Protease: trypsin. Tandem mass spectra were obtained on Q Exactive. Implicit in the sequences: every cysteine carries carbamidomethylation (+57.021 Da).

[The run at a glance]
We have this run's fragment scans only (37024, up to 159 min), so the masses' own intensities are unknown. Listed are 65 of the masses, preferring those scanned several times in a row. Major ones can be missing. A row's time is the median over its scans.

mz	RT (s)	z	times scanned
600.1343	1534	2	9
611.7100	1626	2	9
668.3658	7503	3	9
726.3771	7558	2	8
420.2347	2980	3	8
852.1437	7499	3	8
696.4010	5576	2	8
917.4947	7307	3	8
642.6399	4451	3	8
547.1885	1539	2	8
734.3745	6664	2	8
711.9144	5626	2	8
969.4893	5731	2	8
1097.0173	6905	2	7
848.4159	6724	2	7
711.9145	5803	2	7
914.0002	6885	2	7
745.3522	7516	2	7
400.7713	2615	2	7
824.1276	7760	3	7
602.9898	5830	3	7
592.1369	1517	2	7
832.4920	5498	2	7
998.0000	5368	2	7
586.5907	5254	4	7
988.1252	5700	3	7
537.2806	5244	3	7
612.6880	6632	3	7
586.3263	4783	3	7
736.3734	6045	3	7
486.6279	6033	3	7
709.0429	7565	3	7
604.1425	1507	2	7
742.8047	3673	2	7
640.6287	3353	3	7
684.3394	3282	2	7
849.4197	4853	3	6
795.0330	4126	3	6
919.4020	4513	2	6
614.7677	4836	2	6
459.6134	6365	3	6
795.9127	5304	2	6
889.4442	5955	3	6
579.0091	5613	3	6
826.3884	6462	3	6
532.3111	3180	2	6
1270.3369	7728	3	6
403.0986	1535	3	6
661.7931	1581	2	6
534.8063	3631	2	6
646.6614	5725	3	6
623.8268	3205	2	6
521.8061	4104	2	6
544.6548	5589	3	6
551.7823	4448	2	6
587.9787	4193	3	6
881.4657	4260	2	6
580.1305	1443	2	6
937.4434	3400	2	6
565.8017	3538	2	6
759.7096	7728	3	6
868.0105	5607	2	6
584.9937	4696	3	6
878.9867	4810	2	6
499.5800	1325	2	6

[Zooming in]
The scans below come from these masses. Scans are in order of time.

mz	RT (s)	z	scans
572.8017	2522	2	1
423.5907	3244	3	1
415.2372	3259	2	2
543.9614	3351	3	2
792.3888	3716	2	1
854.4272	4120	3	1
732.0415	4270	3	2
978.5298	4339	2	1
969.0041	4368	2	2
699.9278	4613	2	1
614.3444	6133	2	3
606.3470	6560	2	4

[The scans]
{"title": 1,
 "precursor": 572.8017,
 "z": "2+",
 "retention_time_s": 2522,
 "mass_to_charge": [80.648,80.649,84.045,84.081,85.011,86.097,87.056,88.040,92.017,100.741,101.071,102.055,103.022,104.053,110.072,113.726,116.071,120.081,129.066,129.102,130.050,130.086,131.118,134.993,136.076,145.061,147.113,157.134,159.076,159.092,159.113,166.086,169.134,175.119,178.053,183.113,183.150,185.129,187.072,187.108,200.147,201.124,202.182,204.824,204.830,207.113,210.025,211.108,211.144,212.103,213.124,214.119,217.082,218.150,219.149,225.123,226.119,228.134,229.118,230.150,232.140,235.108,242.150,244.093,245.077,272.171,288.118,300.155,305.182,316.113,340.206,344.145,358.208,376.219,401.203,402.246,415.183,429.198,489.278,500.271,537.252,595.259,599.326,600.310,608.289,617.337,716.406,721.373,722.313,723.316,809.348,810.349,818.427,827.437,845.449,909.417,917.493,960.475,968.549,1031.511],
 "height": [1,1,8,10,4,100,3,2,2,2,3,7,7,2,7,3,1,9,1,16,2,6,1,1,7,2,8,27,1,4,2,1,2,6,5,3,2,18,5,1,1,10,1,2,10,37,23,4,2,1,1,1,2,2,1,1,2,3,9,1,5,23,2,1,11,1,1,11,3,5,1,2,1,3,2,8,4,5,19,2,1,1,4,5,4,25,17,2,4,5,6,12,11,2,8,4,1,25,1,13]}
Candidates: {"IADEVQSGLGR": "near certain, 99%"}
Annotation:
- imm L/I, 86.097
- a2, 157.134
- y9, 960.475
- y6, 617.337
- y5, 489.278
- b2, 185.129
- y7, 716.406
- y10, 1031.511
- internal DE, 245.077
- b3, 300.155
- internal EV-CO, 201.124
- internal EV, 229.118
- y4, 402.246
- y8, 845.449
- imm E-H2O, 84.045
- imm E, 102.055
- y1, 175.119
- b4, 429.198
- internal ADE, 316.113
- y2, 232.140
- y6-NH3, 600.310
- internal AD, 187.072
- y6-H2O, 599.326
- internal ADEV, 415.183
- internal EV-H2O, 211.108
- imm Q, 101.071
- internal VQ, 228.134
- internal DEV, 344.145
- internal DE-CO, 217.082
- a4, 401.203
- internal SG, 145.061
- y8-H2O, 827.437
- imm D, 88.040
- internal AD-CO, 159.076

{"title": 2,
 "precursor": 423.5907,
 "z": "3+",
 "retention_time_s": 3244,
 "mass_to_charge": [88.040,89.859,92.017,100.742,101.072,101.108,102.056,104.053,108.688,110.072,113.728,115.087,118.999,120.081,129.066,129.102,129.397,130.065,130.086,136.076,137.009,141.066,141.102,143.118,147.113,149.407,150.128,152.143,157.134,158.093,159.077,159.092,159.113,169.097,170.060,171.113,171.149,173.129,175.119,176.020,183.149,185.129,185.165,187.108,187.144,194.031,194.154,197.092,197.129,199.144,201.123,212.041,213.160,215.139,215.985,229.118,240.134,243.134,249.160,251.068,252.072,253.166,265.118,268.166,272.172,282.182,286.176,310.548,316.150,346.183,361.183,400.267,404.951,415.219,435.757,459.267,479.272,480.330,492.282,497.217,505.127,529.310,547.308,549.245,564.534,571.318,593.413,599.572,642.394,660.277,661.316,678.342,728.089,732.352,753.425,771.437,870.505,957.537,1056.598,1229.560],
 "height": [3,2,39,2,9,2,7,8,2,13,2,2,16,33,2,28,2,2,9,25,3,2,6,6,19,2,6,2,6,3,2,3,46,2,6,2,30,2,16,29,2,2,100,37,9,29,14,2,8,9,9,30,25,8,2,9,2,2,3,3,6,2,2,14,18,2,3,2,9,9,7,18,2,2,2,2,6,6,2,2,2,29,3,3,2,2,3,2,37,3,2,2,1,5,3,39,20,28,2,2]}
Candidates: {"IVVSVELEKPR": "near certain, 99%"}
Annotation:
- a2, 185.165
- y6, 771.437
- y5, 642.394
- y4, 529.310
- y8, 957.537
- b2, 213.160
- y7, 870.505
- y3, 400.267
- y2, 272.172
- y1, 175.119
- internal VVS-H2O, 268.166
- internal SVE, 316.150
- imm E, 102.056
- y8++, 479.272
- internal VVS, 286.176
- y1-NH3, 158.093
- y6-H2O, 753.425
- imm K, 101.108
- y7++, 435.757
- internal VSVE, 415.219
- y9, 1056.598

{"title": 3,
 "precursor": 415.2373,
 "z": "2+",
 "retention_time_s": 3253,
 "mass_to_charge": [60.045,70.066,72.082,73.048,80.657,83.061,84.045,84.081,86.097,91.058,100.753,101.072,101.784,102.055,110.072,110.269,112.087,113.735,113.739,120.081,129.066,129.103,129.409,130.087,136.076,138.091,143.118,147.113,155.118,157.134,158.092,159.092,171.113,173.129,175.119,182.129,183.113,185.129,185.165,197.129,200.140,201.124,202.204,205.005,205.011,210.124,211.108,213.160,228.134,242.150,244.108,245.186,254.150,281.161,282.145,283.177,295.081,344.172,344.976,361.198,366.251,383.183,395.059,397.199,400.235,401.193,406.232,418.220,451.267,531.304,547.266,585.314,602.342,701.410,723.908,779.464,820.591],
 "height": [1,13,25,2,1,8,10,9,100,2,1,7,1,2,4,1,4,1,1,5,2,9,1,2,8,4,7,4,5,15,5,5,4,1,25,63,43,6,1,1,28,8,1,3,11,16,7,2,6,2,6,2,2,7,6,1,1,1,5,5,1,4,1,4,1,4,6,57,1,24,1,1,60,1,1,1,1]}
Candidates: {"QVALGWR": "near certain, 99%"}
Annotation:
- imm L/I, 86.097
- y5, 602.342
- y3, 418.220
- a2, 200.140
- y1, 175.119
- imm V, 72.082
- y4, 531.304
- b2-H2O, 210.124
- internal AL-CO, 157.134
- imm Q-NH3, 84.045
- b3-H2O, 281.161
- a1, 101.072
- internal VA-CO, 143.118
- b2-NH3, 211.108
- b2, 228.134
- b3-NH3, 282.145
- p-H2O++, 406.232
- internal GW, 244.108
- internal AL, 185.129
- imm W, 159.092
- y1-NH3, 158.092
- y2, 361.198
- internal VA, 171.113
- imm R-NH3, 112.087
- y3-NH3, 401.193
- internal ALG, 242.150
- y2-NH3, 344.172
- b5-H2O, 451.267
- y6, 701.410
- y5-NH3, 585.314

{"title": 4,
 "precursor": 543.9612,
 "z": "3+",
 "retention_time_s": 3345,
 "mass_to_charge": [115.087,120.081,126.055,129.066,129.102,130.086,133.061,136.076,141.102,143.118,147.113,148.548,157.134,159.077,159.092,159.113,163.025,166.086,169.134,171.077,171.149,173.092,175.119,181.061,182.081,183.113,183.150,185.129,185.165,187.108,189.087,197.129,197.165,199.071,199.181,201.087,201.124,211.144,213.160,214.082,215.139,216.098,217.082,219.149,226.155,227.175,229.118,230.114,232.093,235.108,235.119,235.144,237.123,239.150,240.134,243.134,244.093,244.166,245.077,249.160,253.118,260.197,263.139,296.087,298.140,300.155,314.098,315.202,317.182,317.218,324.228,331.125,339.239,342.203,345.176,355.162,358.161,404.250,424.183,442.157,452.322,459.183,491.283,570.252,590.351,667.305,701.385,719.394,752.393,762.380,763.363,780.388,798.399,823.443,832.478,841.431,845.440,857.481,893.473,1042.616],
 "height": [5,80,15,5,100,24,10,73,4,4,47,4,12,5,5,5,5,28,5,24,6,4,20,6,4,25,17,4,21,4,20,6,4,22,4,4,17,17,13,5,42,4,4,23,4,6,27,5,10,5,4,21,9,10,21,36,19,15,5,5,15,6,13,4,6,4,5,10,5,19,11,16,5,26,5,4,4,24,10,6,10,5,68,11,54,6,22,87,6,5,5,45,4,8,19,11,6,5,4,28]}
Candidates: {"ESDQKPLIEVSSGLK": "near certain, 99%"}
Annotation:
- y1-H2O, 129.102
- y7, 719.394
- y5, 491.283
- y6, 590.351
- y1, 147.113
- b7-H2O, 780.388
- y10, 1042.616
- internal IEV, 342.203
- y4, 404.250
- y1-NH3, 130.086
- y7-H2O, 701.385
- b2-H2O, 199.071
- a2, 189.087
- y3, 317.218
- y8, 832.478
- internal SDQ, 331.125
- internal PLI, 324.228
- b5-H2O, 570.252
- internal SSG, 232.093
- internal KPLI, 452.322
- y2, 260.197
- b6-H2O, 667.305
- b4-H2O, 442.157
- internal KPL, 339.239
- b3-H2O, 314.098
- internal SSGL, 345.176
- internal SSG-H2O, 214.082
- y3++, 159.113
- b8-H2O, 893.473
- b7, 798.399
- b2, 217.082

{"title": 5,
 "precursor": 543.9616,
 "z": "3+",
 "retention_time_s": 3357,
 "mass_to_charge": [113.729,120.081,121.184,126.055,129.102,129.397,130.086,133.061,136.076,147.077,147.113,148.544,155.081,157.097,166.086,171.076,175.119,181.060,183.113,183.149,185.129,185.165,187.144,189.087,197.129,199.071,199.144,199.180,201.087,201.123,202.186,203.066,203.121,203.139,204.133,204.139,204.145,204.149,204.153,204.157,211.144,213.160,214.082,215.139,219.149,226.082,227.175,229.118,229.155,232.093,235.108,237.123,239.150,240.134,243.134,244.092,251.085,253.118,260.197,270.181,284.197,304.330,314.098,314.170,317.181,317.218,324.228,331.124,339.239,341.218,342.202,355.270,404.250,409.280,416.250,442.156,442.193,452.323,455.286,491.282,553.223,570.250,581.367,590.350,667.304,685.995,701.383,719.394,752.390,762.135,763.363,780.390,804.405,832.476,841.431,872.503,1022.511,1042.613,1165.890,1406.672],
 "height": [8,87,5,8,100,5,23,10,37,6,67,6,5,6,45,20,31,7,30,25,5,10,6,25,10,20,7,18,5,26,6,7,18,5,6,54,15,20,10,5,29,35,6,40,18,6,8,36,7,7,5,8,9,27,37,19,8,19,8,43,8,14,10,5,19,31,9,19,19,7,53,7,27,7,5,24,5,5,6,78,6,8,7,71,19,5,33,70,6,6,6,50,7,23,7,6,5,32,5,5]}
Same precursor as scan 4 and at about the same time. The peaks in common include scan 4's y2, y3, y4, y5, y6, y7, y8 and y10.
Candidates: {"ESDQKPLIEVSSGLK": "near certain, 99%"}
Annotation:
- y1-H2O, 129.102
- y5, 491.282
- y6, 590.350
- y7, 719.394
- y1, 147.113
- internal IEV, 342.202
- b7-H2O, 780.390
- y7-H2O, 701.383
- y10, 1042.613
- y3, 317.218
- y4, 404.250
- a2, 189.087
- b4-H2O, 442.156
- y1-NH3, 130.086
- y8, 832.476
- b2-H2O, 199.071
- internal KPL, 339.239
- internal SDQ, 331.124
- b6-H2O, 667.304
- b3-H2O, 314.098
- internal PLI, 324.228
- b5-H2O, 570.250
- y2, 260.197
- internal SSG, 232.093
- internal LIEV, 455.286
- internal SSG-H2O, 214.082
- b9-H2O, 1022.511
- internal KPLI, 452.323

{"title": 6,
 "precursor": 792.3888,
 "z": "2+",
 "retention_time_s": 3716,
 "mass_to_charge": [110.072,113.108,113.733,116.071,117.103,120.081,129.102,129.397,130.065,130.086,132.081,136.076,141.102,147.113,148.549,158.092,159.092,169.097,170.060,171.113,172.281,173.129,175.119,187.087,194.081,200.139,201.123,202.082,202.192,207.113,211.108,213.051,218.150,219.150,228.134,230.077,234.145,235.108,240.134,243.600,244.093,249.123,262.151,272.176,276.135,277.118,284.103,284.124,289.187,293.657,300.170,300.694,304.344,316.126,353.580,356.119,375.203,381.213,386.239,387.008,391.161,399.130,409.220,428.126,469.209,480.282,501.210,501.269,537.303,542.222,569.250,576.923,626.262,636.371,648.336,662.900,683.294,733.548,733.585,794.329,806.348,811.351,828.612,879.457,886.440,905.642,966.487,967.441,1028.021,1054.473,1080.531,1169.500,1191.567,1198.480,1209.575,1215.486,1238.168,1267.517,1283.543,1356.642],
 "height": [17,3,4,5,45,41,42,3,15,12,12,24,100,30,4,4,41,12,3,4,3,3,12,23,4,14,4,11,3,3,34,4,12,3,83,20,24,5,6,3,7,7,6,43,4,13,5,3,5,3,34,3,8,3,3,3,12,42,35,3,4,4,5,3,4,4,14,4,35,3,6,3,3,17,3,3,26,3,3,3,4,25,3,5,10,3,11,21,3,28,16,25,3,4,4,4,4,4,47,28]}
Candidates: {"VQFENSNEVGVFSK": "near certain, 99%"}
Annotation:
- b2, 228.134
- y1-H2O, 129.102
- y3, 381.213
- imm F, 120.081
- y5, 537.303
- b2-NH3, 211.108
- y1, 147.113
- y12, 1356.642
- y2, 234.145
- y6, 636.371
- y10, 1080.531
- a2, 200.139
- y1-NH3, 130.086
- b3, 375.203
- y9, 966.487
- y8, 879.457
- y4, 480.282
- y11, 1209.575
- internal FEN, 391.161
- y11-H2O, 1191.567
- internal NSN, 316.126
Likely interfering peptide: LWNDSGVQNCFSR/2 at m/z 791.86, with y1 175.119, y2 262.151, b2 300.170, y3 409.220, y4 569.250, y5 683.294, y6 811.351, y8 967.441, y9 1054.473, y10 1169.500, y11 1283.543

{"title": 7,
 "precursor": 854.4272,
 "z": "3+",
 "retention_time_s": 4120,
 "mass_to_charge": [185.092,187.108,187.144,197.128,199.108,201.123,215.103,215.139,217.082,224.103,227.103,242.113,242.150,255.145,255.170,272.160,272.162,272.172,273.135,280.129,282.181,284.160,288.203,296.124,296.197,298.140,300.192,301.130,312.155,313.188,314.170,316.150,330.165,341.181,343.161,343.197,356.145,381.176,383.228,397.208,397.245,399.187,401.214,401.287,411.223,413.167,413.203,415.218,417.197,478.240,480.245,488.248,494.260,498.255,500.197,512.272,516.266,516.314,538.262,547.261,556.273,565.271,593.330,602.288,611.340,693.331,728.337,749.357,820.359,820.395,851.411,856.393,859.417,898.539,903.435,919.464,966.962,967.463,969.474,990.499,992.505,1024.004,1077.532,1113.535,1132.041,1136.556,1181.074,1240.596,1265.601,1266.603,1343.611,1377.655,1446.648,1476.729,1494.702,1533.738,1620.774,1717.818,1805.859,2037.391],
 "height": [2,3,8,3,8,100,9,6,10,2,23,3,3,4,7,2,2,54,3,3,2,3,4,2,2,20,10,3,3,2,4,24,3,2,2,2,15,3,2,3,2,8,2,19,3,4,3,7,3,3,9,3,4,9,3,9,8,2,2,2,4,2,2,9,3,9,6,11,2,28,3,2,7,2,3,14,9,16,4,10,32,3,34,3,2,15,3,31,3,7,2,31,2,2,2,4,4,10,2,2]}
Candidates: {"TVVDTLGASPSGVHYSAVAFNSEPR": "near certain, 99%"}
Annotation:
- b2, 201.123
- y2, 272.172
- y10, 1077.532
- y11, 1240.596
- y12, 1377.655
- y7, 820.395
- internal VDT, 316.150
- internal EP, 227.103
- internal VDT-H2O, 298.140
- y19++ 13C, 967.463
- b23-H2O++, 1136.556
- y8, 919.464
- y6, 749.357
- y9, 990.499
- internal DT, 217.082
- y16, 1717.818
- b3, 300.192
- b5-H2O, 498.255
- internal VD, 215.103
- y19++, 966.962
- y5, 602.288
- internal TL-CO, 187.144
- internal EP-CO, 199.108
- b5, 516.266
- b4, 415.218
- y16++, 859.417
- internal TL, 215.139
- y2-NH3, 255.145
- y14, 1533.738
- internal VVD, 314.170
- y15, 1620.774
- internal LGA, 242.150
- b4-H2O, 397.208
- internal VD-CO, 187.108
- b6-H2O, 611.340
- y23++, 1181.074
- internal TL-H2O, 197.128
- y4, 488.248
- internal PSGVH, 478.240
- internal PSG, 242.113
- internal HY-CO, 273.135
- internal HY, 301.130
- internal DTL-H2O, 312.155
- internal DTL, 330.165
- y3, 401.214
- internal ASPS, 343.161
- internal TLG, 272.160
- internal PSGV, 341.181
- y13, 1476.729
- internal SP, 185.092
- internal TLGA, 343.197
- b3-H2O, 282.181
- internal PSG-H2O, 224.103

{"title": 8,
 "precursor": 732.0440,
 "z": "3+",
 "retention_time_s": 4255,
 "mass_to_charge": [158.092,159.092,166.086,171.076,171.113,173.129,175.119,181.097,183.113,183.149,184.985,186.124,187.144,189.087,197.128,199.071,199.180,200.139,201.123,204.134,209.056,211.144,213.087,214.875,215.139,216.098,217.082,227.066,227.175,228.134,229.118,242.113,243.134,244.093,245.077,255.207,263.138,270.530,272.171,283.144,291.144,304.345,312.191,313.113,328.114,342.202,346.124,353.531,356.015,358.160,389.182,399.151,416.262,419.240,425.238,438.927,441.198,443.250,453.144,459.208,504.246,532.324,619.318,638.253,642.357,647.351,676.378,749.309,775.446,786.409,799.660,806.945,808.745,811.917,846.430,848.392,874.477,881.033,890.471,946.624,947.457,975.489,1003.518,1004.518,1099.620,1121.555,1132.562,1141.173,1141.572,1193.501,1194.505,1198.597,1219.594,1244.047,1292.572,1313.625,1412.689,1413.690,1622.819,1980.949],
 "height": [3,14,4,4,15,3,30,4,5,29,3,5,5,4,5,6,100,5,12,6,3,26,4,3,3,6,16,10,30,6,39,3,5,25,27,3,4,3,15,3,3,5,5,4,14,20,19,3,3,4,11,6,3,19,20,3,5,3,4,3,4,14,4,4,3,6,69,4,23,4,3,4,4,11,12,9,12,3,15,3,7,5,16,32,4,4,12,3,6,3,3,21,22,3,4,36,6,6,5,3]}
Candidates: {"ILDETPLVDGHNDVPYQIR": "very likely, 95%"}
Annotation:
- a2, 199.180
- y5, 676.378
- y11, 1313.625
- y8, 1004.518
- y1, 175.119
- b2, 227.175
- y6, 775.446
- y10, 1198.597
- internal PLVD, 425.238
- b3, 342.202
- internal DET, 346.124
- y7, 890.471
- internal DET-H2O, 328.114
- y14++, 811.917
- internal PYQ, 389.182
- y9, 1141.572
- y12 13C, 1413.690
- y12, 1412.689
- y14, 1622.819
- internal TPL, 312.191
- internal LDE, 358.160
- internal PLVDGH, 619.318
- y3, 416.262
- internal LDET, 459.208
- y1-NH3, 158.092

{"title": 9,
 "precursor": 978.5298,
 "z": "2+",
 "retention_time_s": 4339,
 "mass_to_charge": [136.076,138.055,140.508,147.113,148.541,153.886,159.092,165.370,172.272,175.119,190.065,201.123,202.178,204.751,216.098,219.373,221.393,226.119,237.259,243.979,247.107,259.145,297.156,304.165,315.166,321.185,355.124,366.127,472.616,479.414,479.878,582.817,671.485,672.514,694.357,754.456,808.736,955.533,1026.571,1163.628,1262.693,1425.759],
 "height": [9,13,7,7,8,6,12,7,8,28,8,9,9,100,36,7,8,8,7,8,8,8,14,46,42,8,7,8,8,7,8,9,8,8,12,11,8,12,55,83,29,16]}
Candidates: {"GVFVQYVHANSPAALGGLR": "very likely, 90%"}
Annotation:
- y12, 1163.628
- y11, 1026.571
- b3, 304.165
- y13, 1262.693
- y1, 175.119
- y14, 1425.759
- y10, 955.533
- b6, 694.357
- y8, 754.456
- imm Y, 136.076

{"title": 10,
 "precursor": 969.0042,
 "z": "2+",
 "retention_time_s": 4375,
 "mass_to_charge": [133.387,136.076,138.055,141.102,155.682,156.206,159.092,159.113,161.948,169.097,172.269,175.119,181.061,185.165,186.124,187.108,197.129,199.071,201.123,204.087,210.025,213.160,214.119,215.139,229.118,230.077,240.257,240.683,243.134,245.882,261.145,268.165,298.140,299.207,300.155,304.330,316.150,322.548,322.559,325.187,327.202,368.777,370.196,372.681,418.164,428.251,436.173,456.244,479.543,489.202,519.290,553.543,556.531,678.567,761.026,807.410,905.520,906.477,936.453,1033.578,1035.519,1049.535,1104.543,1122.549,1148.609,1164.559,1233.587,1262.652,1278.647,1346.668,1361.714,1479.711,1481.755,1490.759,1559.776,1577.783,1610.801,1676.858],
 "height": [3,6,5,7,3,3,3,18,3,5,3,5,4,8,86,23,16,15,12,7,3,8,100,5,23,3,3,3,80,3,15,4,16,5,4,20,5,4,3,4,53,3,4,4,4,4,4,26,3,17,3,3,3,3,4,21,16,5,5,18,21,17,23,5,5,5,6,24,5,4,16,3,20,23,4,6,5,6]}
Candidates: {"NVLEPRPVQNDVESVEL": "near certain, 99%"}
Annotation:
- b2, 214.119
- a2, 186.124
- y2-H2O, 243.134
- b3, 327.202
- b4, 456.244
- b11, 1262.652
- internal VE, 229.118
- internal SV, 187.108
- b13, 1490.759
- y13, 1481.755
- b9, 1033.578
- internal SV-CO, 159.113
- b12, 1361.714
- internal PV, 197.129
- internal VES-H2O, 298.140
- b8, 905.520
- y2, 261.145
- internal VE-CO, 201.123
- internal VL, 213.160
- internal VL-CO, 185.165
- b14, 1577.783
- b15, 1676.858
- internal SV-H2O, 169.097
- a3, 299.207
- internal VES, 316.150
- y14, 1610.801
- a4, 428.251
- b14-H2O, 1559.776
- internal PVQ, 325.187
- internal ND, 230.077

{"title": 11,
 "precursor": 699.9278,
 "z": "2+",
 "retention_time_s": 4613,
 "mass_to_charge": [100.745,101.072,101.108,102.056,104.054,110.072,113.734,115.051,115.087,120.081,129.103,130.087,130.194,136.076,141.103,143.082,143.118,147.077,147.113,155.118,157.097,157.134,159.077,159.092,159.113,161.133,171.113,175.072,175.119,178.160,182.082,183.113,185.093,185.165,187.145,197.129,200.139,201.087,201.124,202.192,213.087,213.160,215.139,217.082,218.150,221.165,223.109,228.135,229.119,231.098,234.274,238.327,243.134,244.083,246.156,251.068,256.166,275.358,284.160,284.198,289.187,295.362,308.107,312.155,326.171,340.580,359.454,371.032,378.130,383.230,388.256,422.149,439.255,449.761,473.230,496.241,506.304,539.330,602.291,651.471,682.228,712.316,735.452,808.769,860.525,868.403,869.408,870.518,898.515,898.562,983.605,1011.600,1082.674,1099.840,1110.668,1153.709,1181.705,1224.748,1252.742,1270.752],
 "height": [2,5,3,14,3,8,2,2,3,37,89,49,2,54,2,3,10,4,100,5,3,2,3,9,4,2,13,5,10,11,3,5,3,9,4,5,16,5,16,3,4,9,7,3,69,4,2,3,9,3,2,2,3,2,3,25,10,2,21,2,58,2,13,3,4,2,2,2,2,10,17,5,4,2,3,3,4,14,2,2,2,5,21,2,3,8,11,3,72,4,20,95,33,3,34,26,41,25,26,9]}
Candidates: {"(ac)-AGLVRPVYIVAAK": "near certain, 99%"}
Annotation:
- y1, 147.113
- b9, 1011.600
- y1-H2O, 129.103
- b8, 898.515
- y2, 218.150
- y3, 289.187
- imm Y, 136.076
- y1-NH3, 130.087
- b11, 1181.705
- b10, 1110.668
- a10, 1082.674
- b12, 1252.742
- a11, 1153.709
- a12, 1224.748
- b7, 735.452
- b3, 284.160
- a9, 983.605
- y4, 388.256
- y2-H2O, 200.139
- y2-NH3, 201.124
- b5, 539.330
- internal GL, 171.113
- a3, 256.166
- b4, 383.230
- internal GL-CO, 143.118
- internal LV, 213.160
- internal LV-CO, 185.165
- internal PV, 197.129
- b9++, 506.304
- a8, 870.518
- y8, 860.525
- imm K, 101.108
- a2, 143.082
- b8++, 449.761
- internal IVA, 284.198

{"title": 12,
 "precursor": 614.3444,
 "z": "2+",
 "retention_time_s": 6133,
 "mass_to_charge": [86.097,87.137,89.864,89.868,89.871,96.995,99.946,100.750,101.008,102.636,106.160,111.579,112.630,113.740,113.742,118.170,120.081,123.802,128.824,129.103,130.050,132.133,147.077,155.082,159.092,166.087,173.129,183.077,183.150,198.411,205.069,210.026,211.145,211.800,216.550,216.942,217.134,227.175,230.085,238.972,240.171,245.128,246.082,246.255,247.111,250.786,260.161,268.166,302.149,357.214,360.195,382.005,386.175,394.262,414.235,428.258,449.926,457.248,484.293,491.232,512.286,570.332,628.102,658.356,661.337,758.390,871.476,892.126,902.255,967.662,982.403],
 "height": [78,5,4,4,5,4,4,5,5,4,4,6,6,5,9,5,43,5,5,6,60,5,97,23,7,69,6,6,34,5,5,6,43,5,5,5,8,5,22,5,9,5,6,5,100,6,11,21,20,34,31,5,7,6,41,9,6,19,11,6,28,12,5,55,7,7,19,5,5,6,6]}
Candidates: {"VM(ox)IPLPFGPLQ": "near certain, 99%"}
Annotation:
- b2, 247.111
- y1, 147.077
- imm L/I, 86.097
- y1-NH3, 130.050
- y6, 658.356
- imm F, 120.081
- internal IP, 211.145
- y4, 414.235
- internal IP-CO, 183.150
- y3, 357.214
- b3, 360.195
- internal PLPFG, 512.286
- internal GP, 155.082
- internal GPL, 268.166
- internal PFG, 302.149
- b8, 871.476
- b4, 457.248
- b5, 570.332
- y2, 260.161
- internal PF-CO, 217.134
- internal PF, 245.128

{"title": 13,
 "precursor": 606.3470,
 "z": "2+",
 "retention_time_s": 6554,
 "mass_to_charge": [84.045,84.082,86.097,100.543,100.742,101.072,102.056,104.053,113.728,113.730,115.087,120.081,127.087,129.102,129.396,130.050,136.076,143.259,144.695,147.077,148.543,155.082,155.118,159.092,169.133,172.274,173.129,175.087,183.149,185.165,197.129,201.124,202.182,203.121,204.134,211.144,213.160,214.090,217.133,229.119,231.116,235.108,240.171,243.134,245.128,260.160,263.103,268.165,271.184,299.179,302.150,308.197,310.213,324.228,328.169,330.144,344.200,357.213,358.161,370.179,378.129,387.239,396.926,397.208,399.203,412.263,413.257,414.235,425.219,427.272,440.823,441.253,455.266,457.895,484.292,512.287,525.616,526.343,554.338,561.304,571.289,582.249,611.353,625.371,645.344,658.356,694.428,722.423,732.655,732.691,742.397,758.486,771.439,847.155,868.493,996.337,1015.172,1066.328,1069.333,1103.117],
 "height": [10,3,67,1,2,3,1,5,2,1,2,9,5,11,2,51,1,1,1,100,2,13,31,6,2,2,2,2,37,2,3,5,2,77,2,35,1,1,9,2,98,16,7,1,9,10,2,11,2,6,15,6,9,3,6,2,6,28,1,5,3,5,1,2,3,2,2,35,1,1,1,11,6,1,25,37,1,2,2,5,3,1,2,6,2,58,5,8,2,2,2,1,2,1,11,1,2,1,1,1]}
Compared with scan 12, the neutral mass is about 15.99 Da lighter. The peaks in common include scan 12's y1, y2, y3, y4 and y6. Moved by the same mass: that scan's b2 to 231.116, b3 to 344.200, b4 to 441.253, b5 to 554.338.
Candidates: {"VMIPLPFGPLQ": "near certain, 99%"}
Annotation:
- y1, 147.077
- b2, 231.116
- a2, 203.121
- imm L/I, 86.097
- y6, 658.356
- y1-NH3, 130.050
- internal IP-CO, 183.149
- internal PLPFG, 512.287
- y4, 414.235
- internal IP, 211.144
- y3, 357.213
- internal PFG, 302.150
- internal GP, 155.082
- internal GPL, 268.165
- y8, 868.493
- b4, 441.253
- y2, 260.160
- imm Q-NH3, 84.045
- imm F, 120.081
- internal PF-CO, 217.133
- internal PF, 245.128
- internal MIPL, 455.266
- b3, 344.200
- internal PLP, 308.197
- imm M, 104.053
- y5, 561.304
- internal GP-CO, 127.087
- imm Q, 101.072
- internal IPL, 324.228
- internal PFGP, 399.203
- b5, 554.338
- y7, 771.439
- y4-NH3, 397.208
- a4, 413.257
- a5, 526.343
- y2-NH3, 243.134

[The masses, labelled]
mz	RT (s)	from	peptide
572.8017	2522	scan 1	IADEVQSGLGR
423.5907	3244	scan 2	IVVSVELEKPR
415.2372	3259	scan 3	QVALGWR
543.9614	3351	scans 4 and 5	ESDQKPLIEVSSGLK
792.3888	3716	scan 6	VQFENSNEVGVFSK
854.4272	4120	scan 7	TVVDTLGASPSGVHYSAVAFNSEPR
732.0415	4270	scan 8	ILDETPLVDGHNDVPYQIR
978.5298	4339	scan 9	GVFVQYVHANSPAALGGLR
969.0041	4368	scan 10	NVLEPRPVQNDVESVEL
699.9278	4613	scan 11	(ac)-AGLVRPVYIVAAK
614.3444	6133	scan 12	VM(ox)IPLPFGPLQ
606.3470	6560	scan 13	VMIPLPFGPLQ